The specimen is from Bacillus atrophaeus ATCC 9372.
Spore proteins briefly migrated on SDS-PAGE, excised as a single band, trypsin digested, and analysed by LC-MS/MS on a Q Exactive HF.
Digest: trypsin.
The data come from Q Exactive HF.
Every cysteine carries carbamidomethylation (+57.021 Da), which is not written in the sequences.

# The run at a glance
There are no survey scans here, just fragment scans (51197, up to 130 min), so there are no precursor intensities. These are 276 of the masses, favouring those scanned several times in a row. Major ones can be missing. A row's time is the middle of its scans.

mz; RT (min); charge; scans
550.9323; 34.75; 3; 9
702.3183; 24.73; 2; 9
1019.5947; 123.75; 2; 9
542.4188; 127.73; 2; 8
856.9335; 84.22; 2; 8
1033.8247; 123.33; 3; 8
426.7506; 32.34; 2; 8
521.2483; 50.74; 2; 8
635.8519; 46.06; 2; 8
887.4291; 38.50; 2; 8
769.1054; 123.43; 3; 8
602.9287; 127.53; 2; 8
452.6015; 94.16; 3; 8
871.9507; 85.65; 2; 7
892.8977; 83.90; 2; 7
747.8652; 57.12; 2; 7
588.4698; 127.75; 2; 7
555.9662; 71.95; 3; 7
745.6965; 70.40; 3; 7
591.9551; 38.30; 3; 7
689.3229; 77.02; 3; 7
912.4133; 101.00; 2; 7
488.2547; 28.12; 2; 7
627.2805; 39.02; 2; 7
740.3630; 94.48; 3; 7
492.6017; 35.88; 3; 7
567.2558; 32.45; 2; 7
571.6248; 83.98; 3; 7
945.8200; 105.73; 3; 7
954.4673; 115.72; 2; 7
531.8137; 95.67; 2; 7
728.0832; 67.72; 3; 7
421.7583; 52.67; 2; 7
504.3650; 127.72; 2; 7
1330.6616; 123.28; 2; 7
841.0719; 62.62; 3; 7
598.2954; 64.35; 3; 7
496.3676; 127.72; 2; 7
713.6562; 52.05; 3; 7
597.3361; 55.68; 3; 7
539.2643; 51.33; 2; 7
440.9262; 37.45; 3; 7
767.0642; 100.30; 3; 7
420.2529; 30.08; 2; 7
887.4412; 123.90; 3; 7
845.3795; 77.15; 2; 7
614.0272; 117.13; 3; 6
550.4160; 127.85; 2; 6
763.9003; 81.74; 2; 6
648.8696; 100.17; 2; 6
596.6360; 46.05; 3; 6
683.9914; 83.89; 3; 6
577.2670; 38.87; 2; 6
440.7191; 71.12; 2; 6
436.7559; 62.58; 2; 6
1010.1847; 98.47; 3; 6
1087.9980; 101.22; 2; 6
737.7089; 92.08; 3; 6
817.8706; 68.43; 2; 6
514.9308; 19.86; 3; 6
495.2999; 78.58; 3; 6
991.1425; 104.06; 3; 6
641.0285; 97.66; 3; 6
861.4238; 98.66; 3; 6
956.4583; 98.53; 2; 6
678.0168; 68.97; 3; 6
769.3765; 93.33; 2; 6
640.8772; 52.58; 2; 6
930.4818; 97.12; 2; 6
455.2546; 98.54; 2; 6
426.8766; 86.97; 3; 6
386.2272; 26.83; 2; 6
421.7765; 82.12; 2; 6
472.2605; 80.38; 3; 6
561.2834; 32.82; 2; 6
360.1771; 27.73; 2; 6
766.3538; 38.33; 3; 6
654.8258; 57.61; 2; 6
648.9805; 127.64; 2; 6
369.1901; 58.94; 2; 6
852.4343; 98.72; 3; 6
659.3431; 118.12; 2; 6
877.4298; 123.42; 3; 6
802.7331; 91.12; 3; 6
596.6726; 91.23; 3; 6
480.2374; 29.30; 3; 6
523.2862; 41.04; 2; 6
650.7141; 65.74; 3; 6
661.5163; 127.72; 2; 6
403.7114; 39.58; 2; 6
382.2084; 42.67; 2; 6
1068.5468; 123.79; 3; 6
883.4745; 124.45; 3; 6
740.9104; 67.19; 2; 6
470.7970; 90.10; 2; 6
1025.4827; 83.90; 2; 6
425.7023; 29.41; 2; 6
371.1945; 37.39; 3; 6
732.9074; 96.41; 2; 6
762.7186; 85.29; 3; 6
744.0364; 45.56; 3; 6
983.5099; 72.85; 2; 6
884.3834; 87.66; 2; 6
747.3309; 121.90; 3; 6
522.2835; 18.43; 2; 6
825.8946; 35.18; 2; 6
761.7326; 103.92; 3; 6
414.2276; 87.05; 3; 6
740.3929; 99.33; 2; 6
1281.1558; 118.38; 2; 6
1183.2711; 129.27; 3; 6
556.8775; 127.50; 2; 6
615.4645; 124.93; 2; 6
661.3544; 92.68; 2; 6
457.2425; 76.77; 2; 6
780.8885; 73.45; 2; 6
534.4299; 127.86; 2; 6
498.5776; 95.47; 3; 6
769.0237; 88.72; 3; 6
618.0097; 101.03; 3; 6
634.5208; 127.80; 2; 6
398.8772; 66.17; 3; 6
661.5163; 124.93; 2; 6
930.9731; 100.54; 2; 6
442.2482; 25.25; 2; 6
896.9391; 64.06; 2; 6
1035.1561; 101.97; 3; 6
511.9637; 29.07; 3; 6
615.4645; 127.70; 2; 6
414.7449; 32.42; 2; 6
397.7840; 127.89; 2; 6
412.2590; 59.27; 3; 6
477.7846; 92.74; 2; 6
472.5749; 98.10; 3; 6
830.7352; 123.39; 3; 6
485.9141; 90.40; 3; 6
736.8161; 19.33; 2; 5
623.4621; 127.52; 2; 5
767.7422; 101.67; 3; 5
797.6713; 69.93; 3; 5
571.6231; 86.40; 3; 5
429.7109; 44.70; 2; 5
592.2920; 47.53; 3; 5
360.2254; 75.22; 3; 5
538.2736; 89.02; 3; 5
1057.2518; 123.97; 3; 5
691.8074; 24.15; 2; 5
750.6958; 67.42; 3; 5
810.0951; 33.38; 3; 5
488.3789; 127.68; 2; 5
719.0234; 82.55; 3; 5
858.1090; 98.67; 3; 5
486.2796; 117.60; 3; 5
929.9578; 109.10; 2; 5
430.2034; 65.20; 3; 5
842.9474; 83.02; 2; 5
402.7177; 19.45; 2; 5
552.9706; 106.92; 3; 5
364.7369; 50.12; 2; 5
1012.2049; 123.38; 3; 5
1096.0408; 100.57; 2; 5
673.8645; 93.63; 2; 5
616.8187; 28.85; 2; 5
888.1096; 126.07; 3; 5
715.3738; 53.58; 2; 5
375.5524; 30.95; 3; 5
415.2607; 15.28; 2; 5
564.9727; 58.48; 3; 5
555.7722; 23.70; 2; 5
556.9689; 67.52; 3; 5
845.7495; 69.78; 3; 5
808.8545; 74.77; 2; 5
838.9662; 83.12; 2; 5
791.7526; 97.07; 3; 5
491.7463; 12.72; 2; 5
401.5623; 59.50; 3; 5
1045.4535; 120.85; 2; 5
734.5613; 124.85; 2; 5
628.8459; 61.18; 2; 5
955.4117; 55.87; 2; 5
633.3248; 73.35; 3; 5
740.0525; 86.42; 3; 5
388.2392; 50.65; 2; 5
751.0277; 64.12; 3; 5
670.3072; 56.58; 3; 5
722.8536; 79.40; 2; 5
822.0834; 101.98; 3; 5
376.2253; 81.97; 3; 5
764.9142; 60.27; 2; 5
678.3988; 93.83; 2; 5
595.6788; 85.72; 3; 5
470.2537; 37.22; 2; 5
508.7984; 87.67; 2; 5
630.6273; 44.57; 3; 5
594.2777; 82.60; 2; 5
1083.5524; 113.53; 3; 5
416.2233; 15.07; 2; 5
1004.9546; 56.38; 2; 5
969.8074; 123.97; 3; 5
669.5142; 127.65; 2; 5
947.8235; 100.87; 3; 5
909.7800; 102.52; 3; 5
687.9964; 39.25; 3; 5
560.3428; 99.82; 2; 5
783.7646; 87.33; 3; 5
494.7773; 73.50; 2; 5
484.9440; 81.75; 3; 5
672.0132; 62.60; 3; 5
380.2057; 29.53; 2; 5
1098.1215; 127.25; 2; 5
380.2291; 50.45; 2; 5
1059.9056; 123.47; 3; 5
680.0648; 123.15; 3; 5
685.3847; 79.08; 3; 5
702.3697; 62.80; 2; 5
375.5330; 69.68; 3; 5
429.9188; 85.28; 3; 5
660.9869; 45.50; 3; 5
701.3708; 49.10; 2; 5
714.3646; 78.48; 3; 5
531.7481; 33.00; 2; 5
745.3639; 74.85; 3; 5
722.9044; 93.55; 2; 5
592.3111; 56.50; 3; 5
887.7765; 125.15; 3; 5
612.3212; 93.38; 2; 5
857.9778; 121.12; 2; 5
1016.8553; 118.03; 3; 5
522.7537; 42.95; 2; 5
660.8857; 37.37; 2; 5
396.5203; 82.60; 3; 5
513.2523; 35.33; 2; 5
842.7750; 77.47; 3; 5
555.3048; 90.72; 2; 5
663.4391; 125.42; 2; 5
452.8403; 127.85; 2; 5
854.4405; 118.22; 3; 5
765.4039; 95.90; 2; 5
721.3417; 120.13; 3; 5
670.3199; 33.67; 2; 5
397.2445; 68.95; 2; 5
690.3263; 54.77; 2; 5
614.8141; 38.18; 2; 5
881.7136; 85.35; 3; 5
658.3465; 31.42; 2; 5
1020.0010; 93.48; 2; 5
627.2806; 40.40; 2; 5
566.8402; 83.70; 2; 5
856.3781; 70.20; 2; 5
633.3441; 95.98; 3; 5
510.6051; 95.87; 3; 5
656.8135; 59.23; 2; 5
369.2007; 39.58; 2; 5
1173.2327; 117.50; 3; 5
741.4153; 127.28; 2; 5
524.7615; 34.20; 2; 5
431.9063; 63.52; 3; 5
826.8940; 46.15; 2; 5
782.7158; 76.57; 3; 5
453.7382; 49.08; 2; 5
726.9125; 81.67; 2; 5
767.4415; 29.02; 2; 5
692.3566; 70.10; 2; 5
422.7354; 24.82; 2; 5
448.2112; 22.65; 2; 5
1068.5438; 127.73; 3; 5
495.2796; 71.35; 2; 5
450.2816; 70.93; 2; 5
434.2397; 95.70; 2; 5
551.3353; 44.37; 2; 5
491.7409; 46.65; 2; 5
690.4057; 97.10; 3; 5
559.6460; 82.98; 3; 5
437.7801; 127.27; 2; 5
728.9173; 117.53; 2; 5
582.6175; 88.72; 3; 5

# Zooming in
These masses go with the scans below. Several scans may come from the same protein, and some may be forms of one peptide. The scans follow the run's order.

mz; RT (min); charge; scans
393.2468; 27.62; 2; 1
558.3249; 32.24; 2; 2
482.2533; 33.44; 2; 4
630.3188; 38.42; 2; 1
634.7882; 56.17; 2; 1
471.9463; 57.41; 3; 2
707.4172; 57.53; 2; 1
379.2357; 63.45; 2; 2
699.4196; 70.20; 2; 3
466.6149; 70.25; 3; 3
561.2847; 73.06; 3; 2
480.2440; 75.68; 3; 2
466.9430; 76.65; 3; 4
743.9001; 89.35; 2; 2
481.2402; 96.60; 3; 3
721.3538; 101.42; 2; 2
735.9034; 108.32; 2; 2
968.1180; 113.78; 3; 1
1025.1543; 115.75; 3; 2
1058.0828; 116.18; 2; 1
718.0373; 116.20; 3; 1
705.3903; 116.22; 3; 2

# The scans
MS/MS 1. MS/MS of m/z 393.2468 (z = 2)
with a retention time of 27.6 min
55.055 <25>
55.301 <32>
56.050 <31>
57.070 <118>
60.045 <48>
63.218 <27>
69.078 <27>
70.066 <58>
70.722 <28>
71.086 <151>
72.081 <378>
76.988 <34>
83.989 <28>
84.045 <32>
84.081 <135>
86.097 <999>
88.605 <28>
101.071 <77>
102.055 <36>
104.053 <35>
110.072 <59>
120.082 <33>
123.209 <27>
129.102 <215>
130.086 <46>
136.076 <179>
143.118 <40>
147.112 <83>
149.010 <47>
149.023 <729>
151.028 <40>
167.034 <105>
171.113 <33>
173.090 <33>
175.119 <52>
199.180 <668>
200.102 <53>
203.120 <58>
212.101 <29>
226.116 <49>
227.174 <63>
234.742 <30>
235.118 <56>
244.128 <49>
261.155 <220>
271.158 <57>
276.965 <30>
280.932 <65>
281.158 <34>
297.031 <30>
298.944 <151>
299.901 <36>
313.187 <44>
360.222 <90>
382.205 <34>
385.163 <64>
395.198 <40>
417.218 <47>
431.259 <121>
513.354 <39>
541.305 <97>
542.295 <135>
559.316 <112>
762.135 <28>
Candidates, best first:
1. LIQAVNK (prob. 0.99)
Identified fragments:
imm(V) 72.08
imm(Q-NH3) 84.05
imm(K-NH3) 84.08
imm(L/I) 86.10
imm(Q) 101.07
y1-H2O 129.10
y1-NH3 130.09
AV-CO internal 143.12
y1 147.11
AV internal 171.11
a2 199.18
QA internal 200.10
b2 227.17
y2-NH3 244.13
y2 261.16
IQA internal 313.19
y3 360.22
y4 431.26
y5-NH3 542.30
y5 559.32

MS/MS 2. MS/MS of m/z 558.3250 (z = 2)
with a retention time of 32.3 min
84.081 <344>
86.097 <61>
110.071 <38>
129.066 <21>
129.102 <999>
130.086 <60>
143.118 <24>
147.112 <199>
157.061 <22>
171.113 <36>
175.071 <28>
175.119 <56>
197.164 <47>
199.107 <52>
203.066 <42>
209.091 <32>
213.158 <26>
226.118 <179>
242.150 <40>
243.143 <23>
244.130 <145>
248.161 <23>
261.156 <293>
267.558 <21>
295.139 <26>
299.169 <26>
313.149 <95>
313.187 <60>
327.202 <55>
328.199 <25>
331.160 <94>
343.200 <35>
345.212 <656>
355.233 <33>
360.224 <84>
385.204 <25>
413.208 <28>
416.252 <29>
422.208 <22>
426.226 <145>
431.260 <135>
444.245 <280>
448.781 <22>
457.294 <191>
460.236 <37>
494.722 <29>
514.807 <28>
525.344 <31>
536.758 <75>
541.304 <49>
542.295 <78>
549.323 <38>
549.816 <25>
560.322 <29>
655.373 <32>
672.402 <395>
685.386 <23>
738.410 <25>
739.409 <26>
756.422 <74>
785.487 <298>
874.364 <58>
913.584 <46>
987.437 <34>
Relative to scan 1, this peptide measures about 330.16 Da heavier. Recurring here: scan 1's y1, y2, y3 and y4.
Candidates, best first:
1. SDKLIQAVNK (prob. 0.99)
Identified fragments:
imm(K-NH3) 84.08
imm(L/I) 86.10
y1-H2O 129.10
y1-NH3 130.09
AV-CO internal 143.12
y1 147.11
AV internal 171.11
a2 175.07
b2 203.07
IQ internal 242.15
y2-H2O 243.14
y2-NH3 244.13
y2 261.16
QAV internal 299.17
b3-H2O 313.15
IQA internal 313.19
b3 331.16
b6++ 343.20
LIQ internal 355.23
y3 360.22
a4 416.25
y4 431.26
b4 444.25
y8-NH3++ 448.78
y8++ 457.29
y9++ 514.81
y5-NH3 542.30
precursor-H2O++ 549.32
precursor-NH3++ 549.82
y6-NH3 655.37
y6 672.40
b6 685.39
b7-H2O 738.41
b7 756.42
y7 785.49
y8 913.58

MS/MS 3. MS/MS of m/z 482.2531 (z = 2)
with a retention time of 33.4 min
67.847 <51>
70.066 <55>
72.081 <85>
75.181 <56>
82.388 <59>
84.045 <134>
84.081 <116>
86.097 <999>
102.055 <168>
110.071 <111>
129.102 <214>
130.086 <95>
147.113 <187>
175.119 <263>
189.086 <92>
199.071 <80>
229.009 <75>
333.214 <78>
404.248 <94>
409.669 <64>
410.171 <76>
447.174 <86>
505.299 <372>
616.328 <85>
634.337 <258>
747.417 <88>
Candidates, best first:
1. ESLETASVK (prob. 0.99)
Identified fragments:
imm(V) 72.08
imm(E-H2O) 84.05
imm(K-NH3) 84.08
imm(L/I) 86.10
a1 102.06
y1-H2O 129.10
y1-NH3 130.09
y1 147.11
a2 189.09
b2-H2O 199.07
y3 333.21
y4 404.25
y5 505.30
y6-H2O 616.33
y6 634.34
y7 747.42

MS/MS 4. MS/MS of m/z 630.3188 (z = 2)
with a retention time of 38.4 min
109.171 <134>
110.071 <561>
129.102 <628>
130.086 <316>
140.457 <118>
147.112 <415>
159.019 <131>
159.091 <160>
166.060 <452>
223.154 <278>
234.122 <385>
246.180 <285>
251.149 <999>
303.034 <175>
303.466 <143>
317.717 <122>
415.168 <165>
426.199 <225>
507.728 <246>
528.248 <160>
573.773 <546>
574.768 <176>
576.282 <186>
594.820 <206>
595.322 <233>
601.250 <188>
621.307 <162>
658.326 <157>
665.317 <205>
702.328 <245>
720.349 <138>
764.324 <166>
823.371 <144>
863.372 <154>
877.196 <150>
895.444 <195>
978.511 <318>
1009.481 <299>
Candidates, best first:
1. LHNYHWYVK (prob. 0.99)
Identified fragments:
imm(H) 110.07
y1-H2O 129.10
y1-NH3 130.09
y1 147.11
imm(W) 159.09
a2 223.15
y2 246.18
b2 251.15
HNY internal 415.17
b6++ 426.20
b7++ 507.73
b4 528.25
y8++ 573.77
y4 595.32
NYHW internal 601.25
precursor-H2O++ 621.31
b5 665.32
y6 895.44
y7 1009.48

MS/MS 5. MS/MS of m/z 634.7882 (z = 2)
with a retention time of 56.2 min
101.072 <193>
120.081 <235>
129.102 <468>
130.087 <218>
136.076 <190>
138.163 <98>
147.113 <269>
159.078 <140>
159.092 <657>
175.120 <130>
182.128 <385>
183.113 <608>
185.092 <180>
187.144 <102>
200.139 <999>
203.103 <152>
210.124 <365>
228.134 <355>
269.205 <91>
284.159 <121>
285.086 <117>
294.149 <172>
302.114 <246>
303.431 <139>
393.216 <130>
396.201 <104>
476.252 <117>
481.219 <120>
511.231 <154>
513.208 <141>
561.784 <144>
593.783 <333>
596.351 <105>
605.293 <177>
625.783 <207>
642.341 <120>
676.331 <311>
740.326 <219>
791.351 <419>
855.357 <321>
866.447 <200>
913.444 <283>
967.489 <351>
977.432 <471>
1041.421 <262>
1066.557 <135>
Candidates, best first:
1. QVWDAEM[Oxidation]VM[Oxidation]K (prob. 0.99)
Identified fragments:
a1 101.07
y1-H2O 129.10
y1-NH3 130.09
y1 147.11
imm(W) 159.09
a2 200.14
b2-H2O 210.12
b2 228.13
y2 294.15
WD internal 302.11
y3 393.22
b3-H2O 396.20
y4-CH4SO 476.25
b4-H2O 511.23
y5-CH4SO 605.29
precursor-H2O++ 625.78
y6-CH4SO 676.33
y6 740.33
y7 855.36
y8-CH4SO 977.43

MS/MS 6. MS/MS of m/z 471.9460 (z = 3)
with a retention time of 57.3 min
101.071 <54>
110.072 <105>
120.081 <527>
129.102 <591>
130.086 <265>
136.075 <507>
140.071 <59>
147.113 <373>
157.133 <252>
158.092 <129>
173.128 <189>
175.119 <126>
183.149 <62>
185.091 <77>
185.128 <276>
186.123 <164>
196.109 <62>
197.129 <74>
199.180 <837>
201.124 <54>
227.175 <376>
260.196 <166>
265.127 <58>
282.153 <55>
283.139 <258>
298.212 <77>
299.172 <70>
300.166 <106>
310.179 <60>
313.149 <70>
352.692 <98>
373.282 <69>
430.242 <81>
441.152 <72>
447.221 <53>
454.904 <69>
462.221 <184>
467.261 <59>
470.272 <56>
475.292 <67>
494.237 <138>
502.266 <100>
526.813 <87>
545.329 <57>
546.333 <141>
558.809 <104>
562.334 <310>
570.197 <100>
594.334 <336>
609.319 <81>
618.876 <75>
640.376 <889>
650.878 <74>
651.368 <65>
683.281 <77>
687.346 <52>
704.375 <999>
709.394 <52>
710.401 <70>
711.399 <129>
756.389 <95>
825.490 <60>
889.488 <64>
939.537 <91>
Candidates, best first:
1. LLALNGKPIATM[Oxidation]R (prob. 0.99)
Identified fragments:
y1-NH3 158.09
y1 175.12
a2 199.18
b2 227.18
b3 298.21
ALN internal 299.17
NGK internal 300.17
y6++ 352.69
y4-CH4SO 430.24
y9-CH4SO++ 470.27
y4 494.24
y9++ 502.27
y10-CH4SO++ 526.81
y10++ 558.81
y11-CH4SO++ 562.33
y11++ 594.33
y12-CH4SO++ 618.88
y6-CH4SO 640.38
y12++ 650.88
y6-NH3 687.35
y6 704.38
y8-CH4SO 825.49
y8 889.49
y9-CH4SO 939.54

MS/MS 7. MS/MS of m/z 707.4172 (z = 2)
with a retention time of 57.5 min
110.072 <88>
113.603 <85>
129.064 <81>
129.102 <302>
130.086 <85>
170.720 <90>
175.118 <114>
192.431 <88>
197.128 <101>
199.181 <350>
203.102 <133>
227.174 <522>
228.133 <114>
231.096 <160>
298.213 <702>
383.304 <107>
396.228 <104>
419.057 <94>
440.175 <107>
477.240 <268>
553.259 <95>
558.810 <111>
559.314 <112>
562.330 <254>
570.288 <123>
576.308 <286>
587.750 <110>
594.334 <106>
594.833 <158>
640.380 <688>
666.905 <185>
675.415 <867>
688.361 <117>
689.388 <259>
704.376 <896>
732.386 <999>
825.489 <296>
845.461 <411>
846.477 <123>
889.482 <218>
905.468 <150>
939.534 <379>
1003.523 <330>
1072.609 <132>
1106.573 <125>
Same neutral mass as scan 6, in a different charge state and at about the same time. Shared peaks include that scan's b2, b3, y1, y6, y8, y10++ and y11++.
Candidates, best first:
1. LLALNGKPIATM[Oxidation]R (prob. 0.99)
Identified fragments:
y1 175.12
a2 199.18
b2 227.17
b3 298.21
y10++ 558.81
y10++ iso1 559.31
y11-CH4SO++ 562.33
y11++ 594.33
y6-CH4SO 640.38
precursor-CH4SO++ 675.42
y6 704.38
y8-CH4SO 825.49
y8 889.48
y9-CH4SO 939.53
y9 1003.52

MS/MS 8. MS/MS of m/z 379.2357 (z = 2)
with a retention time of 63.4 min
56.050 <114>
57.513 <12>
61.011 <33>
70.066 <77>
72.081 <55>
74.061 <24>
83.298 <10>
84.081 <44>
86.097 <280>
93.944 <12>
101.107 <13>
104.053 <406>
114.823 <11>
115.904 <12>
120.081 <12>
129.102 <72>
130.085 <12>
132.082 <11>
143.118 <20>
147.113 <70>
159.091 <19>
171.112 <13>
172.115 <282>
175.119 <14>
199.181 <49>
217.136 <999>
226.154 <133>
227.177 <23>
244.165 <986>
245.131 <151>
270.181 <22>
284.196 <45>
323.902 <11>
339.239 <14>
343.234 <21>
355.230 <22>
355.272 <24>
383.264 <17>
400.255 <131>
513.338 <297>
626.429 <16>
Candidates, best first:
1. MIIGVPK (prob. 0.99)
Identified fragments:
imm(P) 70.07
imm(V) 72.08
imm(K-NH3) 84.08
imm(L/I) 86.10
imm(K) 101.11
imm(M) 104.05
y1-H2O 129.10
y1-NH3 130.09
IG-CO internal 143.12
y1 147.11
IG internal 171.11
II-CO internal 199.18
a2 217.14
y2-H2O 226.15
II internal 227.18
y2 244.17
b2 245.13
IGV internal 270.18
IIG internal 284.20
y3 343.23
IIGV internal 383.26
y4 400.26
y5 513.34
y6 626.43

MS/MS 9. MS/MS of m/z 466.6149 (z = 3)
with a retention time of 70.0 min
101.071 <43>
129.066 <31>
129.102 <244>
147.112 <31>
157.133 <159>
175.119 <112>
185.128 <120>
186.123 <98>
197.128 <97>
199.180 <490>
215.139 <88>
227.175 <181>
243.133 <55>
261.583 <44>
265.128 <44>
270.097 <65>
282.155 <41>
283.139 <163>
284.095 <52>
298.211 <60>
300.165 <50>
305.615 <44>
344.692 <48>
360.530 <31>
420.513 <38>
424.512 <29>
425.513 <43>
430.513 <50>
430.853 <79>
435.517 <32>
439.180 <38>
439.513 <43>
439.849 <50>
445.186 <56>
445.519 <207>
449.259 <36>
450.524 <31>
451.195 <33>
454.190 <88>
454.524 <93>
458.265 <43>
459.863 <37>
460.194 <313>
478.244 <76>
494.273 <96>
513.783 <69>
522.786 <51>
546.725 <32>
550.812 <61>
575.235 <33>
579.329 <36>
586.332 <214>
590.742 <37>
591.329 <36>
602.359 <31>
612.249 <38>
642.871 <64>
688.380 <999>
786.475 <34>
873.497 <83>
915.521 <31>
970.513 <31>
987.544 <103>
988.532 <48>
Against scan 6, this peptide measures about 15.99 Da lighter. The peaks in common include scan 6's b2, b3 and y1. Moved by the same mass, divided by the ion's charge: scan 6's y4 to 478.24, y6 to 688.38, y6++ to 344.69, y8 to 873.50, y9++ to 494.27.
Candidates, best first:
1. LLALNGKPIATMR (prob. 0.99)
Identified fragments:
LA-CO internal 157.13
y1 175.12
LA internal 185.13
GK internal 186.12
a2 199.18
b2 227.18
b3 298.21
NGK internal 300.17
y6++ 344.69
y4 478.24
y9++ 494.27
y10++ 550.81
y11++ 586.33
y5 591.33
y12++ 642.87
y6 688.38
y8 873.50
y9-NH3 970.51
y9 987.54

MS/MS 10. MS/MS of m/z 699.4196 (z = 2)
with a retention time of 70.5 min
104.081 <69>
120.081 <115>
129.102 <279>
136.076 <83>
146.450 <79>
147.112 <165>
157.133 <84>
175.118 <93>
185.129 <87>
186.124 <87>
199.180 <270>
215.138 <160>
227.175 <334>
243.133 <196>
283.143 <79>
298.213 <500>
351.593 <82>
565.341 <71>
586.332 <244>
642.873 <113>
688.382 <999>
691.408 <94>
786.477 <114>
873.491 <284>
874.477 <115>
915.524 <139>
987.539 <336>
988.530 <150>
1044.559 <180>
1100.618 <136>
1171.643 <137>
Same neutral mass as scan 9, at another charge and at about the same time. Shared peaks include scan 9's b2, b3, y1, y6, y8, y9, y11++ and y12++.
Candidates, best first:
1. LLALNGKPIATMR (prob. 0.99)
Identified fragments:
LA-CO internal 157.13
y1 175.12
LA internal 185.13
GK internal 186.12
a2 199.18
b2 227.18
b3 298.21
b6-NH3 565.34
y11++ 586.33
y12++ 642.87
y6 688.38
y8 873.49
y9 987.54
y10 1100.62
y11 1171.64

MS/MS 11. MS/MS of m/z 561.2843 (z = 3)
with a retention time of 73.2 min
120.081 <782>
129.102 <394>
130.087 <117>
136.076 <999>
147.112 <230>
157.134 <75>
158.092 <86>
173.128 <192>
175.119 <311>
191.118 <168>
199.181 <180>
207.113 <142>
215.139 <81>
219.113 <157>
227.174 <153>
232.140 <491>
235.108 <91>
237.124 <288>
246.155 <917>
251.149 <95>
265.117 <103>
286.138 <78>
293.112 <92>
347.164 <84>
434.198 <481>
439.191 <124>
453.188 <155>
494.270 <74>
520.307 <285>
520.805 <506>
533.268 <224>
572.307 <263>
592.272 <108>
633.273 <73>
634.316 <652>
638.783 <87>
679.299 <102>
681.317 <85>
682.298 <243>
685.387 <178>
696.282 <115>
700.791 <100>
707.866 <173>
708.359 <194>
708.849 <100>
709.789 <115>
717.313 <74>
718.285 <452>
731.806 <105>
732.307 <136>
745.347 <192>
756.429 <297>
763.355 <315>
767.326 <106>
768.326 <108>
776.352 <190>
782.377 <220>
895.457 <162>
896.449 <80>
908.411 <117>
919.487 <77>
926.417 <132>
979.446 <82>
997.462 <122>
Candidates, best first:
1. DKGVTAIAYETVSDGR (prob. 0.99)
Identified fragments:
imm(Y) 136.08
y1-NH3 158.09
y1 175.12
y2 232.14
y3 347.16
y4 434.20
y5 533.27
b6 572.31
y6 634.32
b7 685.39
y7-H2O 745.35
b8 756.43
y7 763.36
y8-H2O 908.41
b9 919.49
y8 926.42
y9-H2O 979.45
y9 997.46

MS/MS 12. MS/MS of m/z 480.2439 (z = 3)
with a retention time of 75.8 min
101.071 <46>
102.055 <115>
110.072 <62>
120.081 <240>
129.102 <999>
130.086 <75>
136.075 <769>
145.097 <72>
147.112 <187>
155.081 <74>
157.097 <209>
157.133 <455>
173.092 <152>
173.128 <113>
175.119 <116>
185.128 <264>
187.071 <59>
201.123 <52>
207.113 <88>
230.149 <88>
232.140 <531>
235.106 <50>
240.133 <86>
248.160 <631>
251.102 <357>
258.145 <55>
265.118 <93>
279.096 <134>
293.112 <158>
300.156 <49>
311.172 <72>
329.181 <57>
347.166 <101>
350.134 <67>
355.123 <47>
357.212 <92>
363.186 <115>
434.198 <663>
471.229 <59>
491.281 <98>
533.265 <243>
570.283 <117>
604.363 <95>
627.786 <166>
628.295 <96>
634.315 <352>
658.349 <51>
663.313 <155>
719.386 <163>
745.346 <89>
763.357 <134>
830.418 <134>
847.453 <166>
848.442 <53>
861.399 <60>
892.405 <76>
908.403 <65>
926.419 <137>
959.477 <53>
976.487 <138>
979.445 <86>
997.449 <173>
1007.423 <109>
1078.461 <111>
Compared with scan 11, the neutral mass is about 243.12 Da lighter. Shared peaks include scan 11's y2, y3, y4, y5, y6, y7, y8 and y9. Moved by the same mass: scan 11's b6 to 329.18 (b4 here).
Candidates, best first:
1. GVTAIAYETVSDGR (prob. 0.99)
Identified fragments:
imm(E) 102.06
a2 129.10
imm(Y) 136.08
TA-CO internal 145.10
TA-H2O internal 155.08
b2 157.10
AI-CO internal 157.13
TA internal 173.09
VT-CO internal 173.13
y1 175.12
AI internal 185.13
VT internal 201.12
AY-CO internal 207.11
a3 230.15
y2 232.14
AY internal 235.11
b3-H2O 240.13
b3 258.15
YE-CO internal 265.12
YE internal 293.11
b4-H2O 311.17
b4 329.18
y3 347.17
TAIA internal 357.21
y4 434.20
y5 533.27
y6 634.32
b7-H2O 658.35
y7-H2O 745.35
y7 763.36
y8-H2O 908.40
y8 926.42
y9-H2O 979.45
y9 997.45

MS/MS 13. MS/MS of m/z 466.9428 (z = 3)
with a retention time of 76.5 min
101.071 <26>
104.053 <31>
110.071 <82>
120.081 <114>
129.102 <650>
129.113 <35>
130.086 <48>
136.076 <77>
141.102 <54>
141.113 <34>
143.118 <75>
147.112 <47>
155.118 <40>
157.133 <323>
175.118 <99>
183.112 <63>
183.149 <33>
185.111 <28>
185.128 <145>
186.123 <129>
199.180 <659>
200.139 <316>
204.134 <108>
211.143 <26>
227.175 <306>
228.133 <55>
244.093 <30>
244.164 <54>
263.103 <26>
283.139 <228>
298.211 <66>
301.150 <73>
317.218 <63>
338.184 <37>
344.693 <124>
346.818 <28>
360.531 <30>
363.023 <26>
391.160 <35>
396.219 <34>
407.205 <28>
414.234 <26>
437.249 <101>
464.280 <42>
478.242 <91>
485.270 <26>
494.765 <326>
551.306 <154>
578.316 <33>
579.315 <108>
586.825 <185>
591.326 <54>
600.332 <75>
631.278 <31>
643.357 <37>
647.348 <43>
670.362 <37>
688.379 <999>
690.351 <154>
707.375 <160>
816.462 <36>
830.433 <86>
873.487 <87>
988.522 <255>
Against scan 10, the neutral mass is about 0.98 Da heavier. The peaks in common include scan 10's b2, b3, y1, y6 and y8. Moved by the same mass, divided by the ion's charge: scan 10's y9 to 988.52, y11++ to 586.83.
Candidates, best first:
1. LLALN[Deamidated]GKPIATMR (prob. 0.99)
Identified fragments:
imm(M) 104.05
imm(R) 129.11
LA-CO internal 157.13
y1 175.12
PI-CO internal 183.15
LA internal 185.13
GK internal 186.12
a2 199.18
PI internal 211.14
b2 227.18
b3 298.21
N[Deamidated]GK internal 301.15
y6++ 344.69
y3 407.21
LN[Deamidated]GK internal 414.23
y8++ 437.25
y4 478.24
y9++ 494.77
y10++ 551.31
y11-NH3++ 578.32
y11++ 586.83
y5 591.33
y6-H2O 670.36
y6 688.38
y8 873.49
y9 988.52

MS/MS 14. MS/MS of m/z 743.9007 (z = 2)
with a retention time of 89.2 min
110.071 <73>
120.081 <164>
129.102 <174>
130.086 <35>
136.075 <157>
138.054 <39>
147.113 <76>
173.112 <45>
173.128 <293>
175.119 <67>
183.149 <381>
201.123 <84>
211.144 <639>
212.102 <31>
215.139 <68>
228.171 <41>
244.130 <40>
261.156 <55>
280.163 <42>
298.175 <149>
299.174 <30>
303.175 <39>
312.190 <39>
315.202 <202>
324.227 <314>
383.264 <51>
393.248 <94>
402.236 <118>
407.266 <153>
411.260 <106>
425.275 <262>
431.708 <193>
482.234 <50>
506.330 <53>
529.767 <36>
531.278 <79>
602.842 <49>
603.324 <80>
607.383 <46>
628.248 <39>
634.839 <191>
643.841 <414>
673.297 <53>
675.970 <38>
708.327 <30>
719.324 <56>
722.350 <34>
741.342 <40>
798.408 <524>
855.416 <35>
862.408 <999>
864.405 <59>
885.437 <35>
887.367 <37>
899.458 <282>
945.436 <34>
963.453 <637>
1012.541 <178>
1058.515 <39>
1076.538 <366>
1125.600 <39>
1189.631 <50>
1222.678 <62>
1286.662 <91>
Candidates, best first:
1. SLPLLTPM[Oxidation]SEVAGR (prob. 0.99)
Identified fragments:
a2 173.13
y1 175.12
LP-CO internal 183.15
b2 201.12
LP internal 211.14
LT internal 215.14
b3-H2O 280.16
b3 298.18
y3 303.18
LTP internal 312.19
LPL internal 324.23
a4 383.26
b4-H2O 393.25
b4 411.26
PLLT internal 425.28
y8++ 431.71
y9++ 482.23
b5-H2O 506.33
y10-H2O++ 529.77
b6-H2O 607.38
y12-H2O++ 634.84
y12++ 643.84
y8-CH4SO 798.41
y8 862.41
y9-CH4SO 899.46
y9-H2O 945.44
y9 963.45
y10-CH4SO 1012.54
y10 1076.54
y11 1189.63
y12-CH4SO 1222.68
y12 1286.66

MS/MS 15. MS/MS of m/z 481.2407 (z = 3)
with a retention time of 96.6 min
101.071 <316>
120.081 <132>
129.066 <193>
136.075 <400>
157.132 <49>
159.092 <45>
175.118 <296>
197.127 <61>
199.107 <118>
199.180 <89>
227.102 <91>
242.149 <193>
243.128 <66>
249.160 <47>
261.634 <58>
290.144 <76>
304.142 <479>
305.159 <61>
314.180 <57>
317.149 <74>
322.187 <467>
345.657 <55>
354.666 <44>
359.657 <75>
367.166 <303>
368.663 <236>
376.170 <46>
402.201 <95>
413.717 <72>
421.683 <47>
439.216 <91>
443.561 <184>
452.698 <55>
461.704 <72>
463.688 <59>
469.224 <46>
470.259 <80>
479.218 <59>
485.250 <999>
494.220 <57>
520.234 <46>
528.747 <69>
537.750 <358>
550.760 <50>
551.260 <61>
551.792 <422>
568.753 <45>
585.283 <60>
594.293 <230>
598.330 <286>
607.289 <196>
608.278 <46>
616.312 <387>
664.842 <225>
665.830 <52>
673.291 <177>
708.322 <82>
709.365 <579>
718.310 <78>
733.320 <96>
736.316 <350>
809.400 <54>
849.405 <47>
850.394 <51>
Candidates, best first:
1. EPLPEEYVYFR (prob. 0.65)
Identified fragments:
imm(F) 120.08
imm(Y) 136.08
y1 175.12
a2 199.11
b2 227.10
y3++ 243.13
y2-NH3 305.16
y2 322.19
LPEE internal 469.22
y3 485.25

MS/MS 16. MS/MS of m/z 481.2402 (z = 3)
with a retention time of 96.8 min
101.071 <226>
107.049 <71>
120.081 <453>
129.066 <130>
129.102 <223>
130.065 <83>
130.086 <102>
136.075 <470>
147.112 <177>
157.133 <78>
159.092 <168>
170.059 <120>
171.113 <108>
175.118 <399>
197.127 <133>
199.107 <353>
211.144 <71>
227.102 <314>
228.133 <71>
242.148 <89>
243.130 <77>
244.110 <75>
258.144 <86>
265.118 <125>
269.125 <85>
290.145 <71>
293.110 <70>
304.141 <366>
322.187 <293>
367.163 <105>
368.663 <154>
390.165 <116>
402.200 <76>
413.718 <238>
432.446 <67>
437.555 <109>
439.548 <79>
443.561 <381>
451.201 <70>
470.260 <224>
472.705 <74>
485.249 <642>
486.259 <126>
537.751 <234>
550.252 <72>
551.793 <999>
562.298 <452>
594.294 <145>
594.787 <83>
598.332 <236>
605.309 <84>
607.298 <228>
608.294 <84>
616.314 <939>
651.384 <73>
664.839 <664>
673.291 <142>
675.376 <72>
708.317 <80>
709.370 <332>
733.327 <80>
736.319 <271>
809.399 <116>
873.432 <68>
Candidates, best first:
1. EPLPEEYVYFR (prob. 0.75)
Identified fragments:
imm(F) 120.08
imm(Y) 136.08
y1 175.12
a2 199.11
b2 227.10
y3++ 243.13
y2 322.19
y3 485.25

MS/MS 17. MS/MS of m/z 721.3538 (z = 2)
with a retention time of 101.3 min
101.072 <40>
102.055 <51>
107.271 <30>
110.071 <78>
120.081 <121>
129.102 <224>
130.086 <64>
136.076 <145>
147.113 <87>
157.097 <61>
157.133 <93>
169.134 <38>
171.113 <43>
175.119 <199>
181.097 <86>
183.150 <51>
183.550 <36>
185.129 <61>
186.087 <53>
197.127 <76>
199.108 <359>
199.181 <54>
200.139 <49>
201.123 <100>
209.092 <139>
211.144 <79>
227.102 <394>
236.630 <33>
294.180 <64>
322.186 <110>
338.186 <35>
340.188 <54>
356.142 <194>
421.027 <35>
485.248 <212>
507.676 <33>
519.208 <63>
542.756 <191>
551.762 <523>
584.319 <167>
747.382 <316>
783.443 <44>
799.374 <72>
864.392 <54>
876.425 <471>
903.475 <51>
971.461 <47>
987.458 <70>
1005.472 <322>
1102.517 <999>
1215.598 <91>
Candidates, best first:
1. EPLPEEYVYFR (prob. 0.99)
Identified fragments:
a1 102.06
imm(F) 120.08
imm(Y) 136.08
y1 175.12
PL-CO internal 183.15
a2 199.11
b2-H2O 209.09
PL internal 211.14
b2 227.10
y2 322.19
b3 340.19
PEE internal 356.14
y3 485.25
PEEY internal 519.21
y8-H2O++ 542.76
y8++ 551.76
y4 584.32
y5 747.38
y6 876.43
y7-H2O 987.46
y7 1005.47
y8 1102.52
y9 1215.60

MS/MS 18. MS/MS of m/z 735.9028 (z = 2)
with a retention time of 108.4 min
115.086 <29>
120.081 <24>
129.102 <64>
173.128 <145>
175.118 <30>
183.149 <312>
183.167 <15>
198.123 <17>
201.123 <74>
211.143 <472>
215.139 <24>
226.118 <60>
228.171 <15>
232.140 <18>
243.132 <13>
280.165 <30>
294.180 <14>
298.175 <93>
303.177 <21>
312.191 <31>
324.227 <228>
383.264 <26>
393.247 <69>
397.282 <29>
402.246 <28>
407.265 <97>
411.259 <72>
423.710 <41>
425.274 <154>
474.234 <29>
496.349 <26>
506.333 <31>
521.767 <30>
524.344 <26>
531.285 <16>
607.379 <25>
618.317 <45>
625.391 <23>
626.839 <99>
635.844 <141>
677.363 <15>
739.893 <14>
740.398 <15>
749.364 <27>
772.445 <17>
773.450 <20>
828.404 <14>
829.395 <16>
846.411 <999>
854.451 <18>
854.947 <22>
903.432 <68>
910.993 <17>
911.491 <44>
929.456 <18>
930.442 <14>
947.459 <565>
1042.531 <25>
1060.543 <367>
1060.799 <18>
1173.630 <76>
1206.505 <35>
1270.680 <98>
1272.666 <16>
Against scan 14, the neutral mass is about 16.00 Da lighter. Recurring here: scan 14's b2, b3, b4, y1 and y3. Moved by the same mass, divided by the ion's charge: that scan's y8 to 846.41, y8++ to 423.71, y9 to 947.46, y9++ to 474.23, y10 to 1060.54.
Candidates, best first:
1. SLPLLTPMSEVAGR (prob. 0.99)
Identified fragments:
a2 173.13
y1 175.12
LP-CO internal 183.15
b2 201.12
LP internal 211.14
LT internal 215.14
y2 232.14
b3-H2O 280.17
LTP-H2O internal 294.18
b3 298.18
y3 303.18
LTP internal 312.19
LPL internal 324.23
a4 383.26
b4-H2O 393.25
y4 402.25
b4 411.26
y8++ 423.71
PLLT internal 425.27
y9++ 474.23
a5 496.35
b5-H2O 506.33
y10-H2O++ 521.77
b5 524.34
y5 531.29
b6-H2O 607.38
y6 618.32
b6 625.39
y12-H2O++ 626.84
y12++ 635.84
y7 749.36
y8-H2O 828.40
y8 846.41
y9-H2O 929.46
y9 947.46
y10-H2O 1042.53
y10 1060.54
y11 1173.63
y12 1270.68

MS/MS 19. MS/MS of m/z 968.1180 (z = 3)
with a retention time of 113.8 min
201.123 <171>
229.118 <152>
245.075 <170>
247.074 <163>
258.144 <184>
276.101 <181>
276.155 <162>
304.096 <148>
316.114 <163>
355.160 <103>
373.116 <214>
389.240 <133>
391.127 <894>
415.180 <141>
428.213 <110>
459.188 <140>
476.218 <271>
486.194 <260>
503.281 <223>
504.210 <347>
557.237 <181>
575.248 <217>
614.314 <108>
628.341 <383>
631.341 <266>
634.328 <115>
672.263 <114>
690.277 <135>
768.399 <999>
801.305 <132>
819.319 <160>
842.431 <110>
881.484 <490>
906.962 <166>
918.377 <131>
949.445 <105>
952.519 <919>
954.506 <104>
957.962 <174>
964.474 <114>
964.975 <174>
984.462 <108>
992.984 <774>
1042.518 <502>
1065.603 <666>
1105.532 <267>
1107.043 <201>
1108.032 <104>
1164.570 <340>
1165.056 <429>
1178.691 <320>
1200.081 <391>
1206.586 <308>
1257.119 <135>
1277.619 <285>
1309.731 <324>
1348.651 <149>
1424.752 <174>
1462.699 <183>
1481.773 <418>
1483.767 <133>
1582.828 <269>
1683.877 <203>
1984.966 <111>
Candidates, best first:
1. SGMDLADEVGDETTGDMLLAIHQNIEK (prob. 0.99)
Identified fragments:
DL-CO internal 201.12
DL internal 229.12
DE internal 245.08
MD internal 247.07
y2-H2O 258.14
b3 276.10
y2 276.16
GMD internal 304.10
ADE internal 316.11
b4-H2O 373.12
y3 389.24
b4 391.13
DLAD internal 415.18
a5 476.22
b5-H2O 486.19
y4 503.28
b5 504.21
b6-H2O 557.24
b6 575.25
y5-NH3 614.31
y5 631.34
b7-H2O 672.26
b7 690.28
y6 768.40
b8-H2O 801.31
b8 819.32
y15++ 842.43
y7 881.48
y16++ 906.96
b9 918.38
y8 952.52
y17++ 964.47
y17++ iso1 964.98
y18-NH3++ 984.46
y18++ 992.98
y19++ 1042.52
y9 1065.60
y20++ 1107.04
y10 1178.69
y22++ 1200.08
y11 1309.73
y12 1424.75
y13 1481.77
y14 1582.83
y15 1683.88
y18 1984.97
Probable co-eluting peptide: IGVGFNAATGEWVNMIEK, charge 2, m/z 968.49; its peaks: y9 1105.53, y10 1206.59, y11 1277.62, y12 1348.65, y13 1462.70

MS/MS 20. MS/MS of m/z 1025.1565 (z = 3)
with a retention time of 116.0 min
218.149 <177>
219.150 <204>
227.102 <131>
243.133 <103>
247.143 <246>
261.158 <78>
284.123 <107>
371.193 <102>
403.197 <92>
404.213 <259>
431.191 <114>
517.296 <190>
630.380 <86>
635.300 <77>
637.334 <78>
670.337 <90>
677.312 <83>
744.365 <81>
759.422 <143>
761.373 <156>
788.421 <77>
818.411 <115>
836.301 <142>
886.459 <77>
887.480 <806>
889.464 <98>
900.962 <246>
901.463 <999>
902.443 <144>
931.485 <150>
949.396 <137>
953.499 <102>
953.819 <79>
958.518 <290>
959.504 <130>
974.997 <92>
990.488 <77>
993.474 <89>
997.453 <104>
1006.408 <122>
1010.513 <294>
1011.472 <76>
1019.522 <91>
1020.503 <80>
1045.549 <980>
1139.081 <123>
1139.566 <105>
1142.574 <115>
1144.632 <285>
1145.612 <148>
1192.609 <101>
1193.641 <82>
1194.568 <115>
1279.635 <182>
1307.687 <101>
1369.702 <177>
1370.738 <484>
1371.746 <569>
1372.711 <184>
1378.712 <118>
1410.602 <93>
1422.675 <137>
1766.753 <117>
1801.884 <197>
Candidates, best first:
1. VFIESNAGLGSGFENEDYVSAGAEIIADAK (prob. 0.99)
Identified fragments:
y2 218.15
a2 219.15
b2 247.14
GAEI internal 371.19
y4 404.21
y5 517.30
y6 630.38
y7 759.42
y9 887.48
b9 931.49
y10 958.52
y11 1045.55
b13 1279.64
y13 1307.69

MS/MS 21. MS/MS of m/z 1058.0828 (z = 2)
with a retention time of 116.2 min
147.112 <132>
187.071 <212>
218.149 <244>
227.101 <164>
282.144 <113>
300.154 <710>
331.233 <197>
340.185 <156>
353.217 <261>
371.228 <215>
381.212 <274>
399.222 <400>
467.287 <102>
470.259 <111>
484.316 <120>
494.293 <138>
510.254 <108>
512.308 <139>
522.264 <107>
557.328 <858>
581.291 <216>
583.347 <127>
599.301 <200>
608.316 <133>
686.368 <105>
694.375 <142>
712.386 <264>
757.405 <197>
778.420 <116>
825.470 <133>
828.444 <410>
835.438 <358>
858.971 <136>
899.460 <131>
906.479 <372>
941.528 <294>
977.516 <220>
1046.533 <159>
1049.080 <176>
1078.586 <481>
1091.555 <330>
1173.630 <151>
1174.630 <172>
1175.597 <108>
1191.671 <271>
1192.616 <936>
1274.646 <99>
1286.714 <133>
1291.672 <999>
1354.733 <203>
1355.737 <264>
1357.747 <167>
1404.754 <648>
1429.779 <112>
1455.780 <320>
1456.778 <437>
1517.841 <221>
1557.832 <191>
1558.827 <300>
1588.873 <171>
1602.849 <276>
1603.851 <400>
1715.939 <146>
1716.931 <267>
Candidates, best first:
1. EGLVLFTYLHLAAEPELAK isolated at M+1 (prob. 0.99)
Identified fragments:
y1 147.11
b2 187.07
y2 218.15
EP internal 227.10
b3-H2O 282.14
b3 300.15
y3 331.23
PEL internal 340.19
a4 371.23
b4-H2O 381.21
b4 399.22
b5-H2O 494.29
b5 512.31
y5 557.33
y6 686.37
y7 757.41
y8 828.44
y9 941.53
y10 1078.59
b10 1173.63
b10 iso1 1174.63
y11 1191.67
b11 1286.71
y12 1354.73
y12 iso1 1355.74
b12 1357.75
y13 1455.78
y13 iso1 1456.78
b14 1557.83
b14 iso1 1558.83
y14 1602.85
y14 iso1 1603.85
y15 1715.94
y15 iso1 1716.93

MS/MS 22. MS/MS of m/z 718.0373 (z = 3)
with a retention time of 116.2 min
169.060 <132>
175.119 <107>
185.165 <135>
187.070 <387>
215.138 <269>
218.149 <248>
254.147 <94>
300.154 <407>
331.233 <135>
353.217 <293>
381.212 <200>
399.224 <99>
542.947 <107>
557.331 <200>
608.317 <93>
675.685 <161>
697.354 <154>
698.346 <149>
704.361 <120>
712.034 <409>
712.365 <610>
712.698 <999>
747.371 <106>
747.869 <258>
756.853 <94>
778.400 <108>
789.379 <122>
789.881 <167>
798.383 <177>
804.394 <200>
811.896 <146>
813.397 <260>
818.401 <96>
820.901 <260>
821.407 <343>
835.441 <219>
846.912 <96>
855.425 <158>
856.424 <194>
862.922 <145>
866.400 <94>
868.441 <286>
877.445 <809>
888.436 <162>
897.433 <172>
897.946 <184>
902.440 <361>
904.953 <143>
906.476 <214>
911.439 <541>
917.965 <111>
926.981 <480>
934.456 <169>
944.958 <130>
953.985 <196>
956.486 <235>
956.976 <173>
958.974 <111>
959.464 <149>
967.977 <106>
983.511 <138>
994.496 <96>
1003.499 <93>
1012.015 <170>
Candidates, best first:
1. EGLVLFTYLHLAAEPELAK, carrying a calcium ion in place of two protons (+37.947 Da) at an undetermined site (prob. 0.90)
Identified fragments:
b2-H2O 169.06
b2 187.07
y2 218.15
b3 300.15
y3 331.23
b4-H2O 381.21
b4 399.22
y5 557.33
precursor-H2O+++ 712.03
precursor-NH3+++ 712.37
precursor-NH3+++ iso1 712.70
y13++ 747.37
b14-H2O++ 789.38
b14-H2O++ iso1 789.88
b14++ 798.38
y14-H2O++ 811.90
y14++ 820.90
y14++ iso1 821.41
b15++ 846.91
y8 866.40
y15-H2O++ 868.44
y15++ 877.45
b16-H2O++ 902.44
b16++ 911.44
y16-H2O++ 917.97
y16++ 926.98
b17-H2O++ 958.97
b17++ 967.98
y17++ 983.51
b18-H2O++ 994.50
b18++ 1003.50
y18++ 1012.02

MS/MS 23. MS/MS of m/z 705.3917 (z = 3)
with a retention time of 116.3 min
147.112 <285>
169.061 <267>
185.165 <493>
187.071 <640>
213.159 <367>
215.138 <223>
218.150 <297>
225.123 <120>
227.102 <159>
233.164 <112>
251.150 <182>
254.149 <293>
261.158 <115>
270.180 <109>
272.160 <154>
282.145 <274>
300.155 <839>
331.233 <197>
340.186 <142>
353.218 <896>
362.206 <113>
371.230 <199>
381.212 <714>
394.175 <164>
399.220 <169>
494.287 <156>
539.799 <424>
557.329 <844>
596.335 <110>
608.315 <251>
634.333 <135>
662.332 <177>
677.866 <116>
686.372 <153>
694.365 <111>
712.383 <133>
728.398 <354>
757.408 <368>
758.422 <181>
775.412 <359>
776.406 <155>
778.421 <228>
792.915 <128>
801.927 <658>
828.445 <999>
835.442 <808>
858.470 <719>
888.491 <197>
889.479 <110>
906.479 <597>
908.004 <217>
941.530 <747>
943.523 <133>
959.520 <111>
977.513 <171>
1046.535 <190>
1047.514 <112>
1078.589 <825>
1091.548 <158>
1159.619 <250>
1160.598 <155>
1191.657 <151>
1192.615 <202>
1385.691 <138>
Against scan 22, the neutral mass is about 37.94 Da lighter. Recurring here: that scan's b2, b3, b4, y2, y3 and y5. Moved by the same mass, divided by the ion's charge: scan 22's y8 to 828.45, y13++ to 728.40, y14++ to 801.93, y15++ to 858.47, y16++ to 908.00.
Candidates, best first:
1. EGLVLFTYLHLAAEPELAK (prob. 0.99)
Identified fragments:
y1 147.11
b2-H2O 169.06
LV-CO internal 185.17
b2 187.07
LV internal 213.16
y2 218.15
EP internal 227.10
LF-CO internal 233.16
LH internal 251.15
LF internal 261.16
GLV internal 270.18
a3 272.16
b3-H2O 282.15
b3 300.16
y3 331.23
PEL internal 340.19
LFT internal 362.21
a4 371.23
b4-H2O 381.21
b4 399.22
y10++ 539.80
y5 557.33
y11++ 596.34
y12++ 677.87
y6 686.37
y13++ 728.40
y7 757.41
y14-H2O++ 792.92
y14++ 801.93
y8 828.45
y15++ 858.47
y16++ 908.00
y9 941.53
y10 1078.59

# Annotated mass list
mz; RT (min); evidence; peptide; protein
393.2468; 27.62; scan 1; LIQAVNK; DNA-protecting protein, ferritin (A0ABN3ZCV6)
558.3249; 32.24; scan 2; SDKLIQAVNK; DNA-protecting protein, ferritin (A0ABN3ZCV6)
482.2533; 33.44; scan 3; ESLETASVK; DNA-protecting protein, ferritin (A0ABN3ZCV6)
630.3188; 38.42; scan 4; LHNYHWYVK; DNA-protecting protein, ferritin (A0ABN3ZCV6)
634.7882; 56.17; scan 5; QVWDAEM[Oxidation]VM[Oxidation]K; Alanine dehydrogenase (A0ABM5M0W5)
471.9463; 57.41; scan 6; LLALNGKPIATM[Oxidation]R; DNA-protecting protein, ferritin (A0ABN3ZCV6)
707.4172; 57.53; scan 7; LLALNGKPIATM[Oxidation]R; DNA-protecting protein, ferritin (A0ABN3ZCV6)
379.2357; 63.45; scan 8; MIIGVPK; Alanine dehydrogenase (A0ABM5M0W5)
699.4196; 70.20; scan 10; LLALNGKPIATMR; DNA-protecting protein, ferritin (A0ABN3ZCV6)
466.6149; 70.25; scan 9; LLALNGKPIATMR; DNA-protecting protein, ferritin (A0ABN3ZCV6)
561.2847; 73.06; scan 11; DKGVTAIAYETVSDGR; Alanine dehydrogenase (A0ABM5M0W5)
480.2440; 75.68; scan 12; GVTAIAYETVSDGR; Alanine dehydrogenase (A0ABM5M0W5)
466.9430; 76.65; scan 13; LLALN[Deamidated]GKPIATMR; DNA-protecting protein, ferritin (A0ABN3ZCV6)
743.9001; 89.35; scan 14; SLPLLTPM[Oxidation]SEVAGR; Alanine dehydrogenase (A0ABM5M0W5)
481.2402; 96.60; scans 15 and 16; EPLPEEYVYFR (uncertain); Alanine dehydrogenase (A0ABM5M0W5), if the peptide is right
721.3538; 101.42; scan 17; EPLPEEYVYFR; Alanine dehydrogenase (A0ABM5M0W5)
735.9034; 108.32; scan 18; SLPLLTPMSEVAGR; Alanine dehydrogenase (A0ABM5M0W5)
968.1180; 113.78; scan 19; SGMDLADEVGDETTGDMLLAIHQNIEK; DNA-protecting protein, ferritin (A0ABN3ZCV6)
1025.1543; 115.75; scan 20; VFIESNAGLGSGFENEDYVSAGAEIIADAK; Alanine dehydrogenase (A0ABM5M0W5)
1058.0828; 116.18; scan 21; EGLVLFTYLHLAAEPELAK isolated at M+1; Alanine dehydrogenase (A0ABM5M0W5)
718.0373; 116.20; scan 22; EGLVLFTYLHLAAEPELAK, carrying a calcium ion in place of two protons (+37.947 Da) at an undetermined site; Alanine dehydrogenase (A0ABM5M0W5)
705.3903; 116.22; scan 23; EGLVLFTYLHLAAEPELAK; Alanine dehydrogenase (A0ABM5M0W5)

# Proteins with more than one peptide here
- Scans 1, 2, 3, 4, 6, 7, 9, 10, 13 and 19: 6 peptides of DNA-protecting protein, ferritin (BATR1942_13110, A0ABN3ZCV6). These scans cover residues 2-11, 23-31, 60-81 and 109-135 of its 145 residues.
- Scans 5, 8, 11, 12, 14, 17, 18, 20, 21, 22 and 23: 8 peptides of Alanine dehydrogenase (BATR1942_13785, A0ABM5M0W5). These scans cover residues 1-7, 33-72, 75-104 and 108-137 of its 378 residues. Scans 15 and 16 may belong here too.